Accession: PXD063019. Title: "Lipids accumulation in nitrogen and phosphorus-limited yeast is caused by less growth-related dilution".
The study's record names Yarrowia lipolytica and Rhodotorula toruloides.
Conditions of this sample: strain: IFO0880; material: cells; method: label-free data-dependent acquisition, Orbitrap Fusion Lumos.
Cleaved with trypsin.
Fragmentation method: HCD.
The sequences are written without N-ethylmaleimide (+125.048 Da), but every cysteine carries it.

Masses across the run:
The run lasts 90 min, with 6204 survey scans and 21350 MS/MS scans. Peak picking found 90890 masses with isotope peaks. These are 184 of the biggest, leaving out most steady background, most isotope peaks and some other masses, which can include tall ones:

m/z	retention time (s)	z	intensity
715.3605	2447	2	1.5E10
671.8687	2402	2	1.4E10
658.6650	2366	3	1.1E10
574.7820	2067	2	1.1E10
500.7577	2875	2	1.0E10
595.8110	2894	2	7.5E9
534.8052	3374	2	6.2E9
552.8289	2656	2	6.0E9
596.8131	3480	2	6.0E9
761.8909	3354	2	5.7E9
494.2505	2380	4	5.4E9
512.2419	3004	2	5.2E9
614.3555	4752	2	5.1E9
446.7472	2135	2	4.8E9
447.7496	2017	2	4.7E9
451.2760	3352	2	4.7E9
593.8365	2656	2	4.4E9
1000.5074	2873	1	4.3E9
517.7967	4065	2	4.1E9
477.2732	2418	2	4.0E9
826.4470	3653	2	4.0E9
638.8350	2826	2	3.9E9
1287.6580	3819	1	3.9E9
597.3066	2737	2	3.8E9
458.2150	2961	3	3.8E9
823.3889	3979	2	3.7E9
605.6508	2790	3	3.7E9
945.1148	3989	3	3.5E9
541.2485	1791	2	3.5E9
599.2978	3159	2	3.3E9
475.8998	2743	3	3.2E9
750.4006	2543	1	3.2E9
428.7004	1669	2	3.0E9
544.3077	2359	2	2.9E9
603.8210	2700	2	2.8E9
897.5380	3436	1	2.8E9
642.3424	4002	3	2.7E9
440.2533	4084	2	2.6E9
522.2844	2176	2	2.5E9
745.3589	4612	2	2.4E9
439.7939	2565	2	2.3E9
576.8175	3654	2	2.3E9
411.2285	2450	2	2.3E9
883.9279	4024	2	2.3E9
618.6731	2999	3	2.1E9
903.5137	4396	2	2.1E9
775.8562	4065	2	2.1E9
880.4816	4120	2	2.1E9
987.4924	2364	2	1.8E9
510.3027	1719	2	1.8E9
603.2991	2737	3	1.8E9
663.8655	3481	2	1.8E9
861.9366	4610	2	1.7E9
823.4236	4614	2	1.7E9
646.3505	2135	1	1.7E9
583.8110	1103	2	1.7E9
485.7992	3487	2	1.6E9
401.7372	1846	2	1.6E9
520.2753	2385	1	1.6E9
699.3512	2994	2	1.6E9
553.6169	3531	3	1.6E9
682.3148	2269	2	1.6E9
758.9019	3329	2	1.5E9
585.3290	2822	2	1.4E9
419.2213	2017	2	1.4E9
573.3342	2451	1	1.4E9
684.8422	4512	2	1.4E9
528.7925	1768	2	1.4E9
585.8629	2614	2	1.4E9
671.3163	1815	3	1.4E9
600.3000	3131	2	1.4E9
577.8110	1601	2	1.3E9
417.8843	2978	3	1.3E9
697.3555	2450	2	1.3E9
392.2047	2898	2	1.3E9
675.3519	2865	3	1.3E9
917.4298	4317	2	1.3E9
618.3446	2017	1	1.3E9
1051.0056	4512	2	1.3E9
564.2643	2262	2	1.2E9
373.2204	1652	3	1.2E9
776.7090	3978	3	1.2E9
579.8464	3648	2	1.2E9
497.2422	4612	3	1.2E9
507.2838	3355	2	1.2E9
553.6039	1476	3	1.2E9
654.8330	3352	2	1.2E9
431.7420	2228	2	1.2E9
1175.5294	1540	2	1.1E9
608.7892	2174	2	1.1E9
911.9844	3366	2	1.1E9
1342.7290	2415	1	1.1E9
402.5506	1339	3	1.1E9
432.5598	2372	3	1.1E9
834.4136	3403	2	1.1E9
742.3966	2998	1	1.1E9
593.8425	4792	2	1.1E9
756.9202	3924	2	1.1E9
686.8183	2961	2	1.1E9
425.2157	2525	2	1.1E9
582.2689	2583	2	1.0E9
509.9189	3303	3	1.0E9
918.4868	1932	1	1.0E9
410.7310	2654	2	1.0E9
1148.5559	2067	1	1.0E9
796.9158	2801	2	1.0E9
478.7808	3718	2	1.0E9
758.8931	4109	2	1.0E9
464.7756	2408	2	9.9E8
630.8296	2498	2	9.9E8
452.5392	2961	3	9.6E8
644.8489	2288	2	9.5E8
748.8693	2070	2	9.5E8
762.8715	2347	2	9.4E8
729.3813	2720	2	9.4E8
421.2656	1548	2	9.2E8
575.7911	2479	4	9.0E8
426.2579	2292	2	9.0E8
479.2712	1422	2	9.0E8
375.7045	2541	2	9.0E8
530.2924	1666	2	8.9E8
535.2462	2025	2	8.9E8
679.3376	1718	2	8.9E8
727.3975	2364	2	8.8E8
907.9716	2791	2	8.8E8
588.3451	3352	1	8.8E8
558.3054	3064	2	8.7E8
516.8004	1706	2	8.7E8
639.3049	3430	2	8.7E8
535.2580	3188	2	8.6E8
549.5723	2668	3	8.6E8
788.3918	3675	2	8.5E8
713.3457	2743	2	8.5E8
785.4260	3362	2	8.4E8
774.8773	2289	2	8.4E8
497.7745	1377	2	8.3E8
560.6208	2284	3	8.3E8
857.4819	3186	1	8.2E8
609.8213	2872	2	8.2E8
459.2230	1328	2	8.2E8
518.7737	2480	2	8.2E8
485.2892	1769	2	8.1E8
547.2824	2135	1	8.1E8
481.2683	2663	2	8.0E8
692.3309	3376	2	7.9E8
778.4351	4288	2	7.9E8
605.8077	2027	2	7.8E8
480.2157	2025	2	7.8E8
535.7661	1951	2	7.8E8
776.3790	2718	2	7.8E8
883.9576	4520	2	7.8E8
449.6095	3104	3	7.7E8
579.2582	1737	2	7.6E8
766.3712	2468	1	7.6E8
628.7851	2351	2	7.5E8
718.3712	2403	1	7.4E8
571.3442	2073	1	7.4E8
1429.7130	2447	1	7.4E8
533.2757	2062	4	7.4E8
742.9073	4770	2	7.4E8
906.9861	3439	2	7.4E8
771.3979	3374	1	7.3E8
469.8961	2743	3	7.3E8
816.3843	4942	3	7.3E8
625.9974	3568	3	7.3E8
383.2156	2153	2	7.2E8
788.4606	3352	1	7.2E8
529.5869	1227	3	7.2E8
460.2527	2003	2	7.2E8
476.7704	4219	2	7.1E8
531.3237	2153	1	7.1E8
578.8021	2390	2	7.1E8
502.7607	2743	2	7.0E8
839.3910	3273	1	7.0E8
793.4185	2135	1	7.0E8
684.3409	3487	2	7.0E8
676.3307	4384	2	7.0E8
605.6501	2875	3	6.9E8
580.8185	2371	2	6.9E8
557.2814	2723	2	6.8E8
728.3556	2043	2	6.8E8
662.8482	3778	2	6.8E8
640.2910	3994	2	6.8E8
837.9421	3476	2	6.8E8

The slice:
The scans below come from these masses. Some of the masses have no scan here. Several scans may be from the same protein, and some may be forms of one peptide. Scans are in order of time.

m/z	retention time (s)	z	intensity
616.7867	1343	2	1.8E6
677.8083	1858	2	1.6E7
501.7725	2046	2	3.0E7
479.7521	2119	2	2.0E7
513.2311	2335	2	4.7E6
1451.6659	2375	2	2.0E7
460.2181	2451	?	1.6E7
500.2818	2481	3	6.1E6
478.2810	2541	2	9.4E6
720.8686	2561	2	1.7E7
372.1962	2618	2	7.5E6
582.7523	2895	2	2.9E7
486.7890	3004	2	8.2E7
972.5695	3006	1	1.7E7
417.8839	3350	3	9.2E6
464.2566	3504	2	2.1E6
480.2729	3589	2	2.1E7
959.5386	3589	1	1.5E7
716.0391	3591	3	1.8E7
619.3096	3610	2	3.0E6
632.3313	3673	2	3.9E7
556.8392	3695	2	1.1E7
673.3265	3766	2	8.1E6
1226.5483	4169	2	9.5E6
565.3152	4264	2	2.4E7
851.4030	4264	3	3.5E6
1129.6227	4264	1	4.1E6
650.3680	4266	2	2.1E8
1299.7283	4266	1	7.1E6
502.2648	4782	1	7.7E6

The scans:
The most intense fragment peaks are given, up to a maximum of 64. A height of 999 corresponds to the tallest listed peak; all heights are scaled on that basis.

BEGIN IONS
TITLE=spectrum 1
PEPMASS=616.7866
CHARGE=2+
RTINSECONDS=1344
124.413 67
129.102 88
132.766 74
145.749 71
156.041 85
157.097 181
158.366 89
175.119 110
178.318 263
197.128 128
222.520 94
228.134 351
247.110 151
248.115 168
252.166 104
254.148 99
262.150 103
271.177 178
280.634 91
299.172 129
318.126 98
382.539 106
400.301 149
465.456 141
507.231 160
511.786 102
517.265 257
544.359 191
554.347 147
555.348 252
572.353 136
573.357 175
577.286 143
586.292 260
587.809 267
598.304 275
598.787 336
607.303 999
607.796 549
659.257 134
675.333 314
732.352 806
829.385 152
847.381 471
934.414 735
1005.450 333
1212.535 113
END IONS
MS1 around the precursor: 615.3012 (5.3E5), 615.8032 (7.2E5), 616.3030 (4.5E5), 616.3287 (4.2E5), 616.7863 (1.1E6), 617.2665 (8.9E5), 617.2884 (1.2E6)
Marked peaks: 129.102 [a2], 157.097 [b2], 175.119 [y1], 228.134 [b3], 262.150 [y2], 271.177 [a4], 299.172 [b4], 507.231 [y5], 675.333 [y7], 732.352 [y8], 847.381 [y9], 934.414 [y10], 1005.450 [y11]
Assignment: VGAASDGPAGGMSR
Reliability: very strong

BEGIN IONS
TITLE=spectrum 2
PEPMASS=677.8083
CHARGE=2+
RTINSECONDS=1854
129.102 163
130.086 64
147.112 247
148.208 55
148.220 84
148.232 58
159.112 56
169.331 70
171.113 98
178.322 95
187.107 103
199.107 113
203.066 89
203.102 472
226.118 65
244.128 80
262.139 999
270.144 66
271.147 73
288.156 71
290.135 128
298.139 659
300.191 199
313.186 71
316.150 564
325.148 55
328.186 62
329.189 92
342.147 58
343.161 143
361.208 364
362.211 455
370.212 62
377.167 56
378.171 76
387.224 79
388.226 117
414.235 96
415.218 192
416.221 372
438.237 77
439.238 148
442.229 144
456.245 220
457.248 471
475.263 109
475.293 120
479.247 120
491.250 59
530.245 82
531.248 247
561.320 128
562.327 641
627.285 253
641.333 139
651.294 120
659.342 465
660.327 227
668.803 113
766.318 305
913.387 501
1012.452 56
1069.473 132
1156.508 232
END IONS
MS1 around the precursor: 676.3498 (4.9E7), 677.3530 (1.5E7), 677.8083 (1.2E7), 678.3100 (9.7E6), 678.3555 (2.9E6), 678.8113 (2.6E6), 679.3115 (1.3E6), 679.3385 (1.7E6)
Marked peaks: 129.102 [y1-H2O], 130.086 [y1-NH3], 147.112 [y1], 171.113 [a2], 199.107 [b2], 226.118 [internal-SGV-H2O], 244.128 [internal-SGV], 325.148 [b4-H2O], 343.161 [b4], 414.235 [a5], 442.229 [b5], 479.247 [y5], 627.285 [y13++], 651.294 [y7], 668.803 [prec-H2O++], 766.318 [y8], 913.387 [y9], 1012.452 [y10], 1069.473 [y11], 1156.508 [y12]
Assignment: TPSGVFN[Deamidated]GDSGSTK
Reliability: very strong

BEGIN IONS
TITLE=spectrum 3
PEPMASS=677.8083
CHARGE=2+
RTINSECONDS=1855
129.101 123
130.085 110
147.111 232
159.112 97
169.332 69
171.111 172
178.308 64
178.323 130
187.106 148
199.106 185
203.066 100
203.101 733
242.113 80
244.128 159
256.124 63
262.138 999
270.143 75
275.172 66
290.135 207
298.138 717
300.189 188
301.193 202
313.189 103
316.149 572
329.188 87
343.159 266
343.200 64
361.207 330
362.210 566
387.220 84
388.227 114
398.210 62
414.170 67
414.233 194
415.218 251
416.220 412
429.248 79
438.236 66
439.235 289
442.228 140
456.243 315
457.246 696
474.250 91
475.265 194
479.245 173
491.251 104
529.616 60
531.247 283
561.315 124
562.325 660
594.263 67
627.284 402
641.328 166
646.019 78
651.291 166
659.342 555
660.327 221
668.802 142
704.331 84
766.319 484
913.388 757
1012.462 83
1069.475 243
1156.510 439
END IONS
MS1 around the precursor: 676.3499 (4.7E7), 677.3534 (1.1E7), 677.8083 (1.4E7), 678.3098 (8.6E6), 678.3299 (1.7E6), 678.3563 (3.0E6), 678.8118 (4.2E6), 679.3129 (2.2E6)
The same precursor as scan 2 and at about the same time. Recurring here: that scan's y5, y7, y8, y9, y10, y11, y12 and y13++.
Marked peaks: 129.101 [y1-H2O], 130.085 [y1-NH3], 147.111 [y1], 171.111 [a2], 199.106 [b2], 242.113 [internal-PSG], 244.128 [internal-SGV], 343.159 [b4], 414.233 [a5], 442.228 [b5], 479.245 [y5], 594.263 [y6], 627.284 [y13++], 651.291 [y7], 668.802 [prec-H2O++], 704.331 [b7], 766.319 [y8], 913.388 [y9], 1012.462 [y10], 1069.475 [y11], 1156.510 [y12]
Assignment: TPSGVFN[Deamidated]GDSGSTK
Reliability: very strong

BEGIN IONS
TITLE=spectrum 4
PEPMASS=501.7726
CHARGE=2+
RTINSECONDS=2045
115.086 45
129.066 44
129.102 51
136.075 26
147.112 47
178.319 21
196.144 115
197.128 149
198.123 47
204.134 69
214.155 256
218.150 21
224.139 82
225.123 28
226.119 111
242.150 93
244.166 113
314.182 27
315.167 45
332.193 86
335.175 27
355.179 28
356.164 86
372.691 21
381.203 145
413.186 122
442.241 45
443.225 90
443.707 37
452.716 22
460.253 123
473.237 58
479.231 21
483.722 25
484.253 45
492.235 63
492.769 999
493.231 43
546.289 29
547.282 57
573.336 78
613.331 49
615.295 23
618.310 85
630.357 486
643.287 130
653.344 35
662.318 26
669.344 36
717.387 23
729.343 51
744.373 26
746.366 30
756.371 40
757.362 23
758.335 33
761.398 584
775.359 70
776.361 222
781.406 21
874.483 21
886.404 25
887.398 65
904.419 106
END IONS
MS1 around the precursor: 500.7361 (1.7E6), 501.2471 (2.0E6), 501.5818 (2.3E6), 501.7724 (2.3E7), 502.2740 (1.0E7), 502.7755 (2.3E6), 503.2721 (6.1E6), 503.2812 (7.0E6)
Marked peaks: 129.102 [y1-H2O], 147.112 [y1], 204.134 [y2], 214.155 [a2], 224.139 [b2-H2O], 225.123 [b2-NH3], 242.150 [b2], 314.182 [y3-H2O], 315.167 [y3-NH3], 332.193 [y3], 355.179 [b3-H2O], 356.164 [b3-NH3], 372.691 [y7-NH3++], 381.203 [y7++], 413.186 [b4-NH3], 442.241 [y4-H2O], 443.225 [y4-NH3], 460.253 [y4], 492.769 [prec-H2O++], 573.336 [y5], 613.331 [y6-NH3], 630.357 [y6], 653.344 [b6-H2O], 744.373 [y7-NH3], 761.398 [y7], 781.406 [b7-H2O], 874.483 [y8]
Assignment: QIMGLQQGK
Reliability: very strong
Probably co-isolated: MRPEELQADDVAK, 3+, precursor 501.25. Ions: 218.150 [y2], 618.310 [y6], 643.287 [b5], 746.366 [y7], 756.371 [b6]

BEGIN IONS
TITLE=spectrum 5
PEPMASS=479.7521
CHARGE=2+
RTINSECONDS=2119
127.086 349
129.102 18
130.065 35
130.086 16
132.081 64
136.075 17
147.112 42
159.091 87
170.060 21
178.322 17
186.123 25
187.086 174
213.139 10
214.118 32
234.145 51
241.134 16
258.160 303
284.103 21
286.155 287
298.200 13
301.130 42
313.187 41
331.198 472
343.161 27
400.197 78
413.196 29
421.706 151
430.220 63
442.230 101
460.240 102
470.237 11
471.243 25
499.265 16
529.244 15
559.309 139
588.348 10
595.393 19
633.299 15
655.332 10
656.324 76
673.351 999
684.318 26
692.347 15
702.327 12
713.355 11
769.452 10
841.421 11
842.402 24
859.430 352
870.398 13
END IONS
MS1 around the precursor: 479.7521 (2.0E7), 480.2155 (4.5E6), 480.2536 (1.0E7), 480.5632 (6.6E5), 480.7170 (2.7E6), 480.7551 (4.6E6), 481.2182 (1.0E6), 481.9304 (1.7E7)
Marked peaks: 129.102 [y1-H2O], 130.086 [y1-NH3], 147.112 [y1], 159.091 [W immonium], 186.123 [internal-NV-CO], 214.118 [internal-NV], 234.145 [y2], 258.160 [a2], 286.155 [b2], 301.130 [internal-WN], 313.187 [y3-H2O], 331.198 [y3], 343.161 [internal-NVE], 400.197 [b3], 421.706 [y7-NH3++], 430.220 [y7++], 442.230 [y4-H2O], 460.240 [y4], 471.243 [prec-NH3++], 499.265 [b4], 529.244 [internal-WNVE], 559.309 [y5], 656.324 [y6-NH3], 673.351 [y6], 841.421 [y7-H2O], 842.402 [y7-NH3], 859.430 [y7]
Assignment: VWNVEPSK
Reliability: very strong

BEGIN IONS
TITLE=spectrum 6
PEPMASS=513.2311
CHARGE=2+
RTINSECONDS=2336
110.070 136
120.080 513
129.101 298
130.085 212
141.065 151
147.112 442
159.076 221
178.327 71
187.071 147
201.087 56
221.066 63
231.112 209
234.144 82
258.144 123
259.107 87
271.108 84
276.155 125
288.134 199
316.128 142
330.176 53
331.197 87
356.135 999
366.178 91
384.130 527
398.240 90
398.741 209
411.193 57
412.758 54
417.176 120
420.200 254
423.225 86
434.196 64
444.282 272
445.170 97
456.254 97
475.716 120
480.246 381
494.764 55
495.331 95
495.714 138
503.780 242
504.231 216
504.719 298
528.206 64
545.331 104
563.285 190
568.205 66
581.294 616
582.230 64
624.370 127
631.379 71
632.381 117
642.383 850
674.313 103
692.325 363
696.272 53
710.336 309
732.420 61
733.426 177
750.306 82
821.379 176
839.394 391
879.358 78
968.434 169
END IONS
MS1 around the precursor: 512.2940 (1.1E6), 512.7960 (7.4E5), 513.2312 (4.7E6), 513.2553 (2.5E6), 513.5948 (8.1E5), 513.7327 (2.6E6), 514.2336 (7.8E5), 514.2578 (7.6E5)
Marked peaks: 120.080 [F immonium], 129.101 [y1-H2O], 130.085 [y1-NH3], 147.112 [y1], 159.076 [a2], 187.071 [b2], 231.112 [internal-FE[Dehydrated]-CO], 258.144 [y2-H2O], 259.107 [internal-FE[Dehydrated]], 276.155 [y2], 316.128 [b3-H2O], 411.193 [y7-H2O++], 417.176 [a4], 420.200 [y7++], 423.225 [y3], 445.170 [b4], 475.716 [y8-H2O++], 480.246 [y4], 504.231 [prec-H2O++], 504.719 [prec-NH3++], 528.206 [b5-H2O], 563.285 [y5-H2O], 581.294 [y5], 674.313 [y6-H2O], 692.325 [y6], 750.306 [b7], 821.379 [y7-H2O], 839.394 [y7], 879.358 [b8], 968.434 [y8]
Assignment: GEFE[Dehydrated]TGFEK
Reliability: moderate
Competing matches: GEFET[Dehydrated]GFEK [very weak]
Localization is not certain.

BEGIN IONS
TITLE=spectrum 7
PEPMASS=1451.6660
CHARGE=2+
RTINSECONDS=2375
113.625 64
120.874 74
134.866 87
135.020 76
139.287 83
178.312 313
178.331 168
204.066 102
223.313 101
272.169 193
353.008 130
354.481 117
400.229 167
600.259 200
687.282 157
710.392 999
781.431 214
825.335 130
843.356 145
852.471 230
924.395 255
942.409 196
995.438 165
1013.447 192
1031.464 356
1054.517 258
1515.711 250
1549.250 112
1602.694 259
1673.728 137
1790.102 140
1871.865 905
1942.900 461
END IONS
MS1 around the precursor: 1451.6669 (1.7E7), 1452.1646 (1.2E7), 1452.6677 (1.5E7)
Marked peaks: 272.169 [y2], 400.229 [y3], 600.259 [b7], 687.282 [b8], 710.392 [y7], 781.431 [y8], 843.356 [b10-H2O], 852.471 [y9], 942.409 [b11-H2O], 1013.447 [b12-H2O], 1031.464 [b12], 1054.517 [y11], 1515.711 [y16], 1871.865 [y20], 1942.900 [y21]
Assignment: GDVDAAASSSVAPTASGSSTESDAAPAAAQPR
Reliability: strong

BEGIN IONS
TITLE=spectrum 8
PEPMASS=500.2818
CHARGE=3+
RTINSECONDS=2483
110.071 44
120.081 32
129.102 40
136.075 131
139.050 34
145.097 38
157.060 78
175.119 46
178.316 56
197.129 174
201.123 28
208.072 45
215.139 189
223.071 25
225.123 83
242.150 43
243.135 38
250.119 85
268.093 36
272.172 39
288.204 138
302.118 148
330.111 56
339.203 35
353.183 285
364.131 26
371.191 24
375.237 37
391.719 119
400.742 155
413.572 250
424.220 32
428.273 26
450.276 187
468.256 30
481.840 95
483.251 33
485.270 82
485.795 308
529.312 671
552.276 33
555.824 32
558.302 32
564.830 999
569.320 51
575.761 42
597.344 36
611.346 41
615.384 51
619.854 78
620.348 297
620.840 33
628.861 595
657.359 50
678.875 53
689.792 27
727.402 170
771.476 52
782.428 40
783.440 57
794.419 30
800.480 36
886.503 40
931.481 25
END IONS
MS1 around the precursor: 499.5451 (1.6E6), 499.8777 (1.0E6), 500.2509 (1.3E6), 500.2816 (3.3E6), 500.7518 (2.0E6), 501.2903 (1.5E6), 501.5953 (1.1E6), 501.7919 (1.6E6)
Marked peaks: 175.119 [y1], 197.129 [internal-VP], 215.139 [a2], 225.123 [b2-H2O], 242.150 [internal-LQ], 243.135 [b2], 353.183 [b3-H2O], 371.191 [b3], 400.742 [y7++], 424.220 [b4-H2O], 428.273 [y3], 450.276 [y8++], 485.795 [y9++], 529.312 [y10++], 555.824 [y11-H2O++], 564.830 [y11++], 597.344 [y5-NH3], 619.854 [y12-H2O++], 620.348 [y12-NH3++], 628.861 [y12++], 800.480 [y7]
Assignment: ELQASAVSVSVPRR
Reliability: very strong

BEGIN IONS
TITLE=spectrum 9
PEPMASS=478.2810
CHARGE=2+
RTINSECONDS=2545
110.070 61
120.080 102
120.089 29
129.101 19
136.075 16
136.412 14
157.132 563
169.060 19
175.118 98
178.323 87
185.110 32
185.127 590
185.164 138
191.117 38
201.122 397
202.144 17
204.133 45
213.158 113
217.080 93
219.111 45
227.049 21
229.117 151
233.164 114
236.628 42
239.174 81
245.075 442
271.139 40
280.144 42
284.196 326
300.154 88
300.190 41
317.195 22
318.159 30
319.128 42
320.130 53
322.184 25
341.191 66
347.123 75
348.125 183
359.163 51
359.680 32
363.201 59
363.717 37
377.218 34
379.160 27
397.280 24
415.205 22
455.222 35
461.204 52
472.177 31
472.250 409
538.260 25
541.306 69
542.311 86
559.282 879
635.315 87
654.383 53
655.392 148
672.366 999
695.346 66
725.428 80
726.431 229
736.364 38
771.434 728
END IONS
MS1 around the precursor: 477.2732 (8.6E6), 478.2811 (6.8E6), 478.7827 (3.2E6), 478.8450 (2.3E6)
Marked peaks: 157.132 [a2], 175.118 [y1], 185.127 [b2], 185.164 [internal-LV-CO], 201.122 [internal-LS], 213.158 [internal-LV], 236.628 [y4++], 271.139 [y5-H2O++], 280.144 [y5++], 284.196 [b3], 300.190 [internal-VLS], 377.218 [y7-H2O++], 397.280 [b4], 455.222 [y4-NH3], 472.250 [y4], 559.282 [y5], 672.366 [y6], 771.434 [y7]
Assignment: ALVLSPAER
Reliability: strong
Probably co-isolated: DLALSIHGK, 2+, precursor 477.27. Ions: 204.133 [y2], 229.117 [b2], 300.154 [b3], 341.191 [y3], 541.306 [y5], 725.428 [y7]

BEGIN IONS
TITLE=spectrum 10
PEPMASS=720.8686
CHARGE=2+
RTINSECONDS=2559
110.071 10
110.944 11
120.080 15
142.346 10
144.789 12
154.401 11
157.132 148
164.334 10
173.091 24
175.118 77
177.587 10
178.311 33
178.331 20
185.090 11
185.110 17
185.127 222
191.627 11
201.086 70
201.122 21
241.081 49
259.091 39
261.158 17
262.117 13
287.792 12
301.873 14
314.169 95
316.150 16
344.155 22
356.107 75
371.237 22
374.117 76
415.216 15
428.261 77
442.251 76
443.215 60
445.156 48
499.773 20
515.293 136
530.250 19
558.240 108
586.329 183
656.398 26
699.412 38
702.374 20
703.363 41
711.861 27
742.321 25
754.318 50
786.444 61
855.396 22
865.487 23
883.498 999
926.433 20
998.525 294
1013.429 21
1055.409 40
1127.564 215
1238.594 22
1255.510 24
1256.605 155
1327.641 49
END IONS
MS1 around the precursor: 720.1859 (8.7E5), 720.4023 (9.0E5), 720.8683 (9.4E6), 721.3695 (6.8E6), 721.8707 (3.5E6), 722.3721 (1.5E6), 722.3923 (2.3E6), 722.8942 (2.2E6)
Marked peaks: 157.132 [a2], 173.091 [internal-AE-CO], 175.118 [y1], 185.090 [internal-PS], 185.127 [b2], 201.086 [internal-AE], 201.122 [internal-SL], 241.081 [internal-EE-H2O], 259.091 [internal-EE], 314.169 [b3], 356.107 [internal-EED-H2O], 371.237 [y3], 374.117 [internal-EED], 415.216 [a4], 428.261 [y4], 442.251 [y9++], 443.215 [b4], 445.156 [internal-AEED], 515.293 [y5], 558.240 [b5], 586.329 [y6], 699.412 [y7], 711.861 [prec-H2O++], 742.321 [b7], 786.444 [y8], 855.396 [b8], 865.487 [y9-H2O], 883.498 [y9], 926.433 [b9], 998.525 [y10], 1127.564 [y11], 1238.594 [y12-H2O], 1256.605 [y12], 1327.641 [y13]
Assignment: LAEEDPSLASGPVR
Reliability: very strong

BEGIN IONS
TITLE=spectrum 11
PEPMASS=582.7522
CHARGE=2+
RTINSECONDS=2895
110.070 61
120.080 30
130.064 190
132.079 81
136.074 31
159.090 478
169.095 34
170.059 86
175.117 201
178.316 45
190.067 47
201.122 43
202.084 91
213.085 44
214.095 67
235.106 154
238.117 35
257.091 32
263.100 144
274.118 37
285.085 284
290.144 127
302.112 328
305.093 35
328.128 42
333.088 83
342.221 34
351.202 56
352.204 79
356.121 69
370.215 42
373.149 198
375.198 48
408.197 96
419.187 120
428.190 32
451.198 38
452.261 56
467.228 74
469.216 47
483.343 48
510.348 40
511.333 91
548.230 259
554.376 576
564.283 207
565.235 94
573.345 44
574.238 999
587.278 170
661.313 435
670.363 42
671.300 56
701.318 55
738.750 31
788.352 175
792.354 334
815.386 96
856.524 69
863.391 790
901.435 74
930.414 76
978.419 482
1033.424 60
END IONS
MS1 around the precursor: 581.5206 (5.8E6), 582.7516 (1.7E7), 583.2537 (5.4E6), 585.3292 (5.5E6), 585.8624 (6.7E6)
Marked peaks: 159.090 [W immonium], 175.117 [y1], 274.118 [a2], 290.144 [y2], 302.112 [b2], 373.149 [b3], 419.187 [y3], 548.230 [y4], 574.238 [prec-NH3++], 661.313 [y5], 792.354 [y6], 863.391 [y7], 978.419 [y8]
Assignment: WDAMLEEDR
Reliability: very strong

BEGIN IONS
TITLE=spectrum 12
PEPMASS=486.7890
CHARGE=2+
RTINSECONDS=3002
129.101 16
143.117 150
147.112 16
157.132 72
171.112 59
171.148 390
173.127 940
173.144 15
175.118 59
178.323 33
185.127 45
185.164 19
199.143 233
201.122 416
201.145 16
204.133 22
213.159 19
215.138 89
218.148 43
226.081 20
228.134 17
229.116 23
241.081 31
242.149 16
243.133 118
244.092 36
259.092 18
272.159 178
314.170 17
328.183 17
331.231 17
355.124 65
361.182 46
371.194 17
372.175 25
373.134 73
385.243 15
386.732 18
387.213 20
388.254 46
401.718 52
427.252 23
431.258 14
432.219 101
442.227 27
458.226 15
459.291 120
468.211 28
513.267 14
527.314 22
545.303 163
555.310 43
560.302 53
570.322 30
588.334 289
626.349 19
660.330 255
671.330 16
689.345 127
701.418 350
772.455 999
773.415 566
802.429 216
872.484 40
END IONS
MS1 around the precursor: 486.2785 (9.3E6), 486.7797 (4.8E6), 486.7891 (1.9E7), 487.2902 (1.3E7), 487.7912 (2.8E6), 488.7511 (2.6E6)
Marked peaks: 129.101 [y1-H2O], 143.117 [internal-GL-CO], 147.112 [y1], 157.132 [internal-LA-CO], 171.112 [internal-GL], 173.127 [a2], 185.127 [internal-LA], 201.122 [b2], 215.138 [internal-LE-CO], 218.148 [y2], 242.149 [internal-AGL], 243.133 [internal-LE], 272.159 [b3], 314.170 [internal-ALE], 331.231 [y3], 371.194 [internal-LEAG], 385.243 [b4], 386.732 [y8++], 388.254 [y4], 459.291 [y5], 570.322 [y6-H2O], 588.334 [y6], 701.418 [y7], 772.455 [y8]
Assignment: SLALEAGLAK
Reliability: very strong
Probably co-isolated: VVIDLAADR, 2+, precursor 486.28. Ions: 175.118 [y1], 199.143 [b2], 361.182 [y3], 427.252 [b4], 432.219 [y4], 545.303 [y5], 660.330 [y6], 773.415 [y7], 872.484 [y8]

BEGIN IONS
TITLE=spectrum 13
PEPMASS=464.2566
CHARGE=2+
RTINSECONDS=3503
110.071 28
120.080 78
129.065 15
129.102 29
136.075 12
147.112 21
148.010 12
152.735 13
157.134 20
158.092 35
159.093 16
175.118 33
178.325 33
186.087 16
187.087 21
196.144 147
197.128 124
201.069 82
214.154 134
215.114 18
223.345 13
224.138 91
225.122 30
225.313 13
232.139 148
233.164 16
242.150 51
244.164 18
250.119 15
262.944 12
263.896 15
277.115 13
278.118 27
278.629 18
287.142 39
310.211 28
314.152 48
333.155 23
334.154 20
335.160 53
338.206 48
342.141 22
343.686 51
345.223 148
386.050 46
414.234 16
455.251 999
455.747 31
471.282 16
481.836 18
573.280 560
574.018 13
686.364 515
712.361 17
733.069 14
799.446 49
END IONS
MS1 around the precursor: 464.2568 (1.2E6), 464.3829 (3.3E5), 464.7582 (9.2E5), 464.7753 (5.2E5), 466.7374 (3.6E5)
Marked peaks: 158.092 [y1-NH3], 175.118 [y1], 214.154 [a2], 215.114 [y2-NH3], 224.138 [b2-H2O], 225.122 [b2-NH3], 232.139 [y2], 242.150 [b2], 278.629 [y4-NH3++], 287.142 [y4++], 338.206 [b3-NH3], 343.686 [y5++], 345.223 [y3], 455.251 [prec-H2O++], 455.747 [prec-NH3++], 573.280 [y4], 686.364 [y5], 799.446 [y6]
Assignment: QLICLGR
Reliability: strong

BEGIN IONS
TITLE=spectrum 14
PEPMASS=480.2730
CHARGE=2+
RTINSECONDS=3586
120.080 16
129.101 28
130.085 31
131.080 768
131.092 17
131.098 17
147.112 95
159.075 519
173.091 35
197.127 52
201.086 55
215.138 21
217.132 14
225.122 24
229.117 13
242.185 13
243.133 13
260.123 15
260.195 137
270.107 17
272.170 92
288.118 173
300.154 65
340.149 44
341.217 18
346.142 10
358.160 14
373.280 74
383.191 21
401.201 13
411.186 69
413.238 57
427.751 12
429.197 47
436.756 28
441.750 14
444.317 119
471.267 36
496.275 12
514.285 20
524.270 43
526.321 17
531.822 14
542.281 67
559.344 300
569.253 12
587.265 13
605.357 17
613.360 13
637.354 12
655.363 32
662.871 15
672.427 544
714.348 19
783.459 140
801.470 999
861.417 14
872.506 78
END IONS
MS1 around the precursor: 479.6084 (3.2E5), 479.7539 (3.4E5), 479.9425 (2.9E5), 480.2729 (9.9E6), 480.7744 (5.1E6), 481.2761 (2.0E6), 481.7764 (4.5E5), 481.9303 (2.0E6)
Marked peaks: 129.101 [y1-H2O], 130.085 [y1-NH3], 131.080 [a2], 147.112 [y1], 159.075 [b2], 173.091 [internal-AE-CO], 201.086 [internal-AE], 215.138 [internal-EL-CO], 225.122 [internal-EL-H2O], 229.117 [internal-LD], 242.185 [y2-H2O], 243.133 [internal-EL], 260.123 [a3], 260.195 [y2], 270.107 [b3-H2O], 288.118 [b3], 300.154 [internal-LDA], 340.149 [internal-ELD-H2O], 358.160 [internal-ELD], 373.280 [y3], 383.191 [b4-H2O], 401.201 [b4], 413.238 [internal-LDAL], 427.751 [y8-H2O++], 429.197 [internal-AELD], 436.756 [y8++], 444.317 [y4], 471.267 [prec-H2O++], 559.344 [y5], 569.253 [b6-H2O], 587.265 [b6], 672.427 [y6], 783.459 [y7-H2O], 801.470 [y7], 872.506 [y8]
Assignment: SAELDALLK
Reliability: very strong

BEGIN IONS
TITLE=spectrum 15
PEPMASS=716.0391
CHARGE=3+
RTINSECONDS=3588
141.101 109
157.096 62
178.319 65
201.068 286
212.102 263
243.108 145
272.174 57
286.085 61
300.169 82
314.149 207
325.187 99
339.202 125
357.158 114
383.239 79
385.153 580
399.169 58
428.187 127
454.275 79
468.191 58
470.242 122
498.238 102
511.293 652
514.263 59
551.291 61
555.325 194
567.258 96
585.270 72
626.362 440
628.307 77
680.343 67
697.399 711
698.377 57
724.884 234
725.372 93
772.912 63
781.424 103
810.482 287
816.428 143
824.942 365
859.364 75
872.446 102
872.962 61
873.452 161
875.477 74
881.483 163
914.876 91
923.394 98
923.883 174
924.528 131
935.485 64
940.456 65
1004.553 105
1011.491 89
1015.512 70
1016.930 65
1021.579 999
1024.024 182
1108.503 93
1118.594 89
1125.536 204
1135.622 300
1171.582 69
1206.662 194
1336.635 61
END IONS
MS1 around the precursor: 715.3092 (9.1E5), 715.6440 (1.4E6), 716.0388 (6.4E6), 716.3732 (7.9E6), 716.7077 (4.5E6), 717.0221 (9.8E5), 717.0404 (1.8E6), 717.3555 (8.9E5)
Marked peaks: 157.096 [b2], 212.102 [internal-NP], 243.108 [internal-NQ], 286.085 [internal-GC], 325.187 [internal-PNL], 357.158 [a3], 383.239 [y3], 385.153 [b3], 399.169 [internal-GCI], 428.187 [internal-NQAN], 454.275 [y4], 470.242 [a4], 498.238 [b4], 511.293 [y10++], 555.325 [y5], 567.258 [b5-H2O], 585.270 [b5], 626.362 [y6], 680.343 [b6-H2O], 697.399 [y7], 724.884 [y14++], 772.912 [y15-NH3++], 781.424 [y15++], 810.482 [y8], 816.428 [y16-NH3++], 824.942 [y16++], 872.962 [y17-NH3++], 881.483 [y17++], 924.528 [y9], 940.456 [b8], 1004.553 [y10-NH3], 1011.491 [b9], 1015.512 [y19-NH3++], 1021.579 [y10], 1024.024 [y19++], 1108.503 [b10-NH3], 1118.594 [y11-NH3], 1125.536 [b10], 1135.622 [y11], 1206.662 [y12], 1336.635 [b12]
Assignment: VGCISINQANPNLAATAHVK
Reliability: very strong

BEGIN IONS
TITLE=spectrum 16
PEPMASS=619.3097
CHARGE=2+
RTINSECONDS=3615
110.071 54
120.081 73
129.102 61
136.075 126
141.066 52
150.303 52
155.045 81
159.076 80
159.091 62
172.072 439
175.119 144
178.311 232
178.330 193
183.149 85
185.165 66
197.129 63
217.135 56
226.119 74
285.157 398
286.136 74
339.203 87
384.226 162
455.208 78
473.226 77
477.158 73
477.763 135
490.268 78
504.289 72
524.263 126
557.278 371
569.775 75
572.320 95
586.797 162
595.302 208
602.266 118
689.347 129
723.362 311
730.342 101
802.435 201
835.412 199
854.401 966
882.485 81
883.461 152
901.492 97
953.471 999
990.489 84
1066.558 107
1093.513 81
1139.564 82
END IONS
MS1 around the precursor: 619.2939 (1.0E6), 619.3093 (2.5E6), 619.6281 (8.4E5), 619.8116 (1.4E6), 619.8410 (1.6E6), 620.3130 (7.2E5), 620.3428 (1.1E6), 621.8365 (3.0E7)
Marked peaks: 136.075 [Y immonium], 155.045 [b2-NH3], 159.091 [W immonium], 172.072 [b2], 175.119 [y1], 285.157 [b3], 384.226 [b4], 524.263 [y3], 595.302 [y4], 723.362 [y5], 854.401 [y6], 953.471 [y7], 1066.558 [y8]
Assignment: GNIVMQAYWR
Reliability: very strong

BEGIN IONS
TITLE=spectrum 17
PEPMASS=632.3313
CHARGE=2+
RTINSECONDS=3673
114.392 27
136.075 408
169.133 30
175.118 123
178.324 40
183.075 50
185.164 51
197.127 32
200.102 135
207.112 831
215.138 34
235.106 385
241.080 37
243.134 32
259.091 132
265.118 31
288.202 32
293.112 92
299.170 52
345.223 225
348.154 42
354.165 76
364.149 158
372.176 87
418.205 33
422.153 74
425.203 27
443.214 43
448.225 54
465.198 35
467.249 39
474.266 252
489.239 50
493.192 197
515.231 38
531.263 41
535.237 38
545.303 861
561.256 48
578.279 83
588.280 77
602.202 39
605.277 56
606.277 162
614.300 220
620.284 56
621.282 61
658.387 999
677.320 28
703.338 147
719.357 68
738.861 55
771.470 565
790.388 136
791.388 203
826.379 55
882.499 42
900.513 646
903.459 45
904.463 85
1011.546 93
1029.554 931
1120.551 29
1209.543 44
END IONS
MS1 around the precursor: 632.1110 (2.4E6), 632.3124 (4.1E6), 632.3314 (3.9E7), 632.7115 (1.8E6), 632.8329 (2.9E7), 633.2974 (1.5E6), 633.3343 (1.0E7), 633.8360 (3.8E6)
Marked peaks: 136.075 [Y immonium], 175.118 [y1], 207.112 [a2], 215.138 [internal-EL-CO], 235.106 [b2], 241.080 [internal-EE-H2O], 243.134 [internal-EL], 259.091 [internal-EE], 265.118 [internal-YE-CO], 288.202 [y2], 293.112 [internal-YE], 345.223 [y3], 354.165 [internal-EEL-H2O], 364.149 [b3], 372.176 [internal-EEL], 422.153 [internal-YEE], 465.198 [a4], 474.266 [y4], 493.192 [b4], 535.237 [internal-YEEL], 545.303 [y5], 578.279 [a5], 606.277 [b5], 658.387 [y6], 719.357 [b6], 771.470 [y7], 882.499 [y8-H2O], 900.513 [y8], 1011.546 [y9-H2O], 1029.554 [y9]
Assignment: AYEELLAEGIR
Reliability: very strong

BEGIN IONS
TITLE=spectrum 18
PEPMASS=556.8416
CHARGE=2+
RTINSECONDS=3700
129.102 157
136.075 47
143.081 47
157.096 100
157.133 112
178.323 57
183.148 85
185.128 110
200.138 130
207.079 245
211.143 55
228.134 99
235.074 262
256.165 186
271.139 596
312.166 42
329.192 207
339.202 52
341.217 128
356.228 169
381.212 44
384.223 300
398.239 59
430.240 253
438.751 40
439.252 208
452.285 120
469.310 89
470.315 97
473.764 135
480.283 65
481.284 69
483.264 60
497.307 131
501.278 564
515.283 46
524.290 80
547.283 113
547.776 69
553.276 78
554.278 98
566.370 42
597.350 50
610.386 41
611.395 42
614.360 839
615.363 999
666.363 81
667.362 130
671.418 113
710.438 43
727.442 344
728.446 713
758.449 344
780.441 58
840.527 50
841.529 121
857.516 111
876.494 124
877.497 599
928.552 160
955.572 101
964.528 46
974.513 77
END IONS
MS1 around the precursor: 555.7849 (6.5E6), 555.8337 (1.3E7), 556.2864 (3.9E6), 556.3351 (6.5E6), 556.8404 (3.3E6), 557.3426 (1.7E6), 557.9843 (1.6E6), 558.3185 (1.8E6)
Marked peaks: 157.133 [a2], 185.128 [b2], 256.165 [b3], 671.418 [y7], 758.449 [y8], 857.516 [y9], 928.552 [y10]
Assignment: ALAVSGLAVVGR
Reliability: moderate
Probably co-isolated: GVNLLIATPGR, 2+, precursor 555.83. Ions: 157.096 [b2], 271.139 [b3], 329.192 [y3], 384.223 [b4], 430.240 [y4], 497.307 [b5], 501.278 [y5], 610.386 [b6], 614.360 [y6], 727.442 [y7], 840.527 [y8]

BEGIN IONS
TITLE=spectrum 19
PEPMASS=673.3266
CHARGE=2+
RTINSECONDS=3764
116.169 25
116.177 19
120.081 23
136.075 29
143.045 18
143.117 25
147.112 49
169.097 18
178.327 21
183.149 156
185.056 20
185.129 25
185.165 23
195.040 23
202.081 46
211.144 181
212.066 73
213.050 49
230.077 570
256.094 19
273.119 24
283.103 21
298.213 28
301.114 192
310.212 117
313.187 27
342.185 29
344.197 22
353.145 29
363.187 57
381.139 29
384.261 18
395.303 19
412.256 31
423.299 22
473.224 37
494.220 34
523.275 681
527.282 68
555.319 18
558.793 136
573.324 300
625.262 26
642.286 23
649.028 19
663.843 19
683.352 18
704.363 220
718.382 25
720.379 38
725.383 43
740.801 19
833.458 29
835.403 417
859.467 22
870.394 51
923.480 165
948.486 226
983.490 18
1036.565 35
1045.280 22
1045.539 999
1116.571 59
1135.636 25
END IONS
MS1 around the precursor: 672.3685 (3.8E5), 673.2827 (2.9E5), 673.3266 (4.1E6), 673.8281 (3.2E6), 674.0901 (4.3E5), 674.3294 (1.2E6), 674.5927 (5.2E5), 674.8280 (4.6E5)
Marked peaks: 147.112 [y1], 169.097 [internal-AP], 183.149 [internal-PL-CO], 202.081 [a2], 211.144 [internal-PL], 212.066 [b2-H2O], 213.050 [b2-NH3], 230.077 [b2], 273.119 [a3], 283.103 [b3-H2O], 301.114 [b3], 342.185 [internal-PLM], 363.187 [y3], 381.139 [b4-NH3], 473.224 [internal-PLMM], 494.220 [b5-NH3], 523.275 [y9++], 558.793 [y10++], 573.324 [y5], 625.262 [b6-NH3], 642.286 [b6], 704.363 [y6], 835.403 [y7], 948.486 [y8], 1045.539 [y9], 1116.571 [y10]
Assignment: NN[Deamidated]APLMMPISEK
Reliability: moderate
Competing matches: N[Deamidated]NAPLMMPISEK [very weak]
Localization is not certain.

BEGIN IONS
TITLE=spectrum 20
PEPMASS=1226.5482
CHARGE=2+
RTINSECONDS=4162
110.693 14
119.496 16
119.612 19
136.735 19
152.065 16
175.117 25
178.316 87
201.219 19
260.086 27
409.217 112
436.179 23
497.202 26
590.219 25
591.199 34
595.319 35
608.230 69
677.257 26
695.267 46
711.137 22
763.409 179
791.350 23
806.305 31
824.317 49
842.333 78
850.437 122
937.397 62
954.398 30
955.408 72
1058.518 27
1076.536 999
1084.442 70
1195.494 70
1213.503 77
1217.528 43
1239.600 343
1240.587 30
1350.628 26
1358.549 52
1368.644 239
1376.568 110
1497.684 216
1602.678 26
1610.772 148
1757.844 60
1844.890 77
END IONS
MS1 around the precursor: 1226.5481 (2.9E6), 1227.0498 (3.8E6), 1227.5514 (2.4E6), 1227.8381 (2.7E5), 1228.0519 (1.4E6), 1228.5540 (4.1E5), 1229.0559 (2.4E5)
Marked peaks: 175.117 [y1], 260.086 [b3], 409.217 [y3], 436.179 [internal-YGQS], 590.219 [b6-H2O], 591.199 [b6-NH3], 595.319 [y5], 608.230 [b6], 677.257 [b7-H2O], 695.267 [b7], 763.409 [y7], 824.317 [b8-H2O], 842.333 [b8], 850.437 [y8], 937.397 [b9-H2O], 955.408 [b9], 1058.518 [y10-H2O], 1076.536 [y10], 1084.442 [b10], 1195.494 [b11-H2O], 1213.503 [b11], 1217.528 [prec-H2O++], 1239.600 [y11], 1350.628 [y12-H2O], 1358.549 [b12-H2O], 1368.644 [y12], 1376.568 [b12], 1497.684 [y13], 1602.678 [b14], 1610.772 [y14], 1757.844 [y15], 1844.890 [y16]
Assignment: SGDYGQSFLEEYPESPASVAYR
Reliability: very strong

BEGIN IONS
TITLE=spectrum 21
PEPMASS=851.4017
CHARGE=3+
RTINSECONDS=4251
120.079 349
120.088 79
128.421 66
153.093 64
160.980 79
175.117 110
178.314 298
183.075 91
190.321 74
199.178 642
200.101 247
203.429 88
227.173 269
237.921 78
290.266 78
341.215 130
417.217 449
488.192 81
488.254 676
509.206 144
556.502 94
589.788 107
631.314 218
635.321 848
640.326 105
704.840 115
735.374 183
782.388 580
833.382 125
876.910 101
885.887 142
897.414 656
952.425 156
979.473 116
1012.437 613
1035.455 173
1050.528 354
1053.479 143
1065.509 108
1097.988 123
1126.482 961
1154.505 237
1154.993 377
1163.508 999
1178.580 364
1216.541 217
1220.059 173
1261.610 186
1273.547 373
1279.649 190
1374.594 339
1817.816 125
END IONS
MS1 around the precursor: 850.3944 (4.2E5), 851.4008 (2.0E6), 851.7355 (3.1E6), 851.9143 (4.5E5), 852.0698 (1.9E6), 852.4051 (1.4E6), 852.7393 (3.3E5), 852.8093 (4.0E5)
Marked peaks: 120.079 [F immonium], 175.117 [y1], 199.178 [a2], 200.101 [internal-AQ], 227.173 [b2], 341.215 [b3], 417.217 [y4], 488.254 [y5], 509.206 [internal-NEQH], 589.788 [b10++], 631.314 [b11-H2O++], 635.321 [y6], 640.326 [b11++], 704.840 [b12-H2O++], 735.374 [b6], 782.388 [y7], 897.414 [y8], 1012.437 [y9], 1050.528 [b9], 1126.482 [y10], 1154.505 [y20-H2O++], 1154.993 [y20-NH3++], 1163.508 [y20++], 1178.580 [b10], 1220.059 [y21++], 1261.610 [b11-H2O], 1273.547 [y11], 1374.594 [y12], 1817.816 [y16]
Assignment: IINEQHPFAQTFNDDFFAGGQR
Reliability: very strong

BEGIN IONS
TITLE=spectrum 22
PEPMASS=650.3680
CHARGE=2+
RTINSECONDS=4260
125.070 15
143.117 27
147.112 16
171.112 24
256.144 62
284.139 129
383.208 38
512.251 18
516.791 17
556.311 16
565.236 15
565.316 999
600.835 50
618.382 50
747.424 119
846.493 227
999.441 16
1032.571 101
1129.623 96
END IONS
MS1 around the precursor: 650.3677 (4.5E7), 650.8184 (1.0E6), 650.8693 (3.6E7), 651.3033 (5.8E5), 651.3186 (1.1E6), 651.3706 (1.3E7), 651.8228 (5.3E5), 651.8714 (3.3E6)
Marked peaks: 143.117 [a2], 147.112 [y1], 171.112 [b2], 256.144 [internal-PW-CO], 284.139 [internal-PW], 383.208 [internal-PWV], 512.251 [internal-PWVE], 516.791 [y9++], 556.311 [y10-H2O++], 565.316 [y10++], 600.835 [y11++], 618.382 [y6], 747.424 [y7], 846.493 [y8], 1032.571 [y9], 1129.623 [y10]
Assignment: VAPWVEGTSLLK
Reliability: very strong

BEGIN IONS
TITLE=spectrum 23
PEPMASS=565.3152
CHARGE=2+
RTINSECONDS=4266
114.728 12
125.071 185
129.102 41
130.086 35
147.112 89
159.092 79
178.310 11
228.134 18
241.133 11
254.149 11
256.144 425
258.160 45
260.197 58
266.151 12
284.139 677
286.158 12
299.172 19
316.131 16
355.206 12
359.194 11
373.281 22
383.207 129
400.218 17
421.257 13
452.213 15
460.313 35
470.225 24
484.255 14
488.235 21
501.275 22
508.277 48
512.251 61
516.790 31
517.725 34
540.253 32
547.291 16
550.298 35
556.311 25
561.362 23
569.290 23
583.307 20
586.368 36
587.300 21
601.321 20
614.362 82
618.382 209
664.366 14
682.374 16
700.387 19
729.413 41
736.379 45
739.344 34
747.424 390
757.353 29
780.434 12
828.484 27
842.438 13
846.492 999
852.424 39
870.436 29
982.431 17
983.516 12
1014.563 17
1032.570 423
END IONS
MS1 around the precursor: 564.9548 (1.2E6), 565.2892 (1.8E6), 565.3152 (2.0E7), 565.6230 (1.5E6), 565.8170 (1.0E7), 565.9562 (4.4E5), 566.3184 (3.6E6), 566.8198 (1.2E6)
Relative to scan 22, this peptide measures about 170.11 Da lighter. Recurring here: scan 22's y1, y6, y7, y8, y9 and y9++.
Marked peaks: 129.102 [y1-H2O], 130.086 [y1-NH3], 147.112 [y1], 159.092 [W immonium], 256.144 [a2], 260.197 [y2], 284.139 [b2], 359.194 [internal-GTSL], 373.281 [y3], 383.207 [b3], 460.313 [y4], 484.255 [a4], 508.277 [y9-NH3++], 512.251 [b4], 516.790 [y9++], 556.311 [prec-H2O++], 561.362 [y5], 618.382 [y6], 729.413 [y7-H2O], 739.344 [b7-H2O], 747.424 [y7], 757.353 [b7], 828.484 [y8-H2O], 842.438 [a8], 846.492 [y8], 852.424 [b8-H2O], 870.436 [b8], 983.516 [b9], 1014.563 [y9-H2O], 1032.570 [y9]
Assignment: PWVEGTSLLK
Reliability: very strong

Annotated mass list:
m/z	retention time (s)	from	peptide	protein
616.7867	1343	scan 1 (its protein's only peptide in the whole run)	VGAASDGPAGGMSR	Protein kinase domain-containing protein (A0A2T0AH23) (rests on one peptide)
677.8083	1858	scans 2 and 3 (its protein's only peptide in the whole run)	TPSGVFN[Deamidated]GDSGSTK	Uncharacterized protein (A0A0K3CI42) (rests on one peptide)
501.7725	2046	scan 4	QIMGLQQGK	DNA topoisomerase 2 (A0A0K3CE66)
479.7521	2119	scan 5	VWNVEPSK	DNA damage-binding protein CMR1 (A0A0K3CGR6)
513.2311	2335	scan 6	GEFE[Dehydrated]TGFEK (site uncertain)	Eukaryotic peptide chain release factor GTP-binding subunit (A0A2T0A2M1)
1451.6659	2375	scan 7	GDVDAAASSSVAPTASGSSTESDAAPAAAQPR	DNA damage-binding protein CMR1 (A0A0K3CGR6)
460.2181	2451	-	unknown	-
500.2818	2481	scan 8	ELQASAVSVSVPRR	BY PROTMAP: gi|472586765|gb|EMS24284.1| ABC metal ion transporter, putative [Rhodosporidium toruloides NP11] gi|647398178|emb|CDR41822.1| RHTO0S06e06766g1_1 [Rhodosporidium toruloides] (A0A0K3C8S5)
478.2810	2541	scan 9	ALVLSPAER	BY PROTMAP: gi|472586765|gb|EMS24284.1| ABC metal ion transporter, putative [Rhodosporidium toruloides NP11] gi|647398178|emb|CDR41822.1| RHTO0S06e06766g1_1 [Rhodosporidium toruloides] (A0A0K3C8S5)
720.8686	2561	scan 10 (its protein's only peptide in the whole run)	LAEEDPSLASGPVR	BY PROTMAP: gi|472582942|gb|EMS20604.1| Apa2p [Rhodosporidium toruloides NP11] gi|647396725|emb|CDR39191.1| RHTO0S04e02652g1_1 [Rhodosporidium toruloides] (A0A0K3CJB5) (rests on one peptide)
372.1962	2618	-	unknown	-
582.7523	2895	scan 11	WDAMLEEDR	DNA topoisomerase 2 (A0A0K3CE66)
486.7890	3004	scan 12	SLALEAGLAK	BY PROTMAP: gi|472586765|gb|EMS24284.1| ABC metal ion transporter, putative [Rhodosporidium toruloides NP11] gi|647398178|emb|CDR41822.1| RHTO0S06e06766g1_1 [Rhodosporidium toruloides] (A0A0K3C8S5)
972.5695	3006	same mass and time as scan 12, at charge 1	SLALEAGLAK	BY PROTMAP: gi|472586765|gb|EMS24284.1| ABC metal ion transporter, putative [Rhodosporidium toruloides NP11] gi|647398178|emb|CDR41822.1| RHTO0S06e06766g1_1 [Rhodosporidium toruloides] (A0A0K3C8S5)
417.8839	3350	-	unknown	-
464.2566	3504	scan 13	QLICLGR	BY PROTMAP: gi|472586765|gb|EMS24284.1| ABC metal ion transporter, putative [Rhodosporidium toruloides NP11] gi|647398178|emb|CDR41822.1| RHTO0S06e06766g1_1 [Rhodosporidium toruloides] (A0A0K3C8S5)
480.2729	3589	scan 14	SAELDALLK	DNA topoisomerase 2 (A0A0K3CE66)
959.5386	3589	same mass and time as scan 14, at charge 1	SAELDALLK	DNA topoisomerase 2 (A0A0K3CE66)
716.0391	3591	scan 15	VGCISINQANPNLAATAHVK	DNA damage-binding protein CMR1 (A0A0K3CGR6)
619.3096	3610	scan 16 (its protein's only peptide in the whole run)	GNIVMQAYWR	AMP-dependent synthetase and ligase (A0A2T0AFU0) (rests on one peptide)
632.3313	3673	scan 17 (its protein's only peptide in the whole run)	AYEELLAEGIR	Arginine methyl transferase (A0A0K3CK60) (rests on one peptide)
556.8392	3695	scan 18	ALAVSGLAVVGR (uncertain)	DNA topoisomerase 2 (A0A0K3CE66), if the peptide is right
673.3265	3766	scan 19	NN[Deamidated]APLMMPISEK (site uncertain)	Eukaryotic peptide chain release factor GTP-binding subunit (A0A2T0A2M1)
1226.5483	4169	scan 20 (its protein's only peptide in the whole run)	SGDYGQSFLEEYPESPASVAYR	NBP35 (rests on one peptide)
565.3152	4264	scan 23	PWVEGTSLLK	Eukaryotic peptide chain release factor GTP-binding subunit (A0A2T0A2M1)
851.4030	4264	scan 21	IINEQHPFAQTFNDDFFAGGQR	DNA damage-binding protein CMR1 (A0A0K3CGR6)
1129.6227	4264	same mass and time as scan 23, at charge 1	PWVEGTSLLK	Eukaryotic peptide chain release factor GTP-binding subunit (A0A2T0A2M1)
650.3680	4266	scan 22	VAPWVEGTSLLK	Eukaryotic peptide chain release factor GTP-binding subunit (A0A2T0A2M1)
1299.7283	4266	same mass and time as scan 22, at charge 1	VAPWVEGTSLLK	Eukaryotic peptide chain release factor GTP-binding subunit (A0A2T0A2M1)
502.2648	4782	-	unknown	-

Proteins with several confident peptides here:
- Scans 4, 11 and 14: 3 peptides of DNA topoisomerase 2 (FGENESH: predicted gene_6.11, A0A0K3CE66). These scans cover residues 658-666, 1279-1287 and 1305-1313 of its 1591 residues. Scan 18 may belong here too.
- Scans 5, 7, 15 and 21: 4 peptides of DNA damage-binding protein CMR1 (FGENESH: predicted gene_7.409, A0A0K3CGR6). These scans cover residues 48-79, 945-966, 1388-1407 and 1468-1475 of its 1583 residues.
- Scans 6, 19, 22 and 23: 4 peptides of Eukaryotic peptide chain release factor GTP-binding subunit (AAT19DRAFT_9598, A0A2T0A2M1). These scans cover residues 396-404, 485-496 and 508-519 of its 724 residues.
- Scans 8, 9, 12 and 13: 4 peptides of BY PROTMAP: gi|472586765|gb|EMS24284.1| ABC metal ion transporter, putative [Rhodosporidium toruloides NP11] gi|647398178|emb|CDR41822.1| RHTO0S06e06766g1_1 [Rhodosporidium toruloides] (FGENESH: predicted gene_3.451, A0A0K3C8S5). These scans cover residues 442-450, 659-672, 1488-1494 and 1576-1585 of its 1611 residues.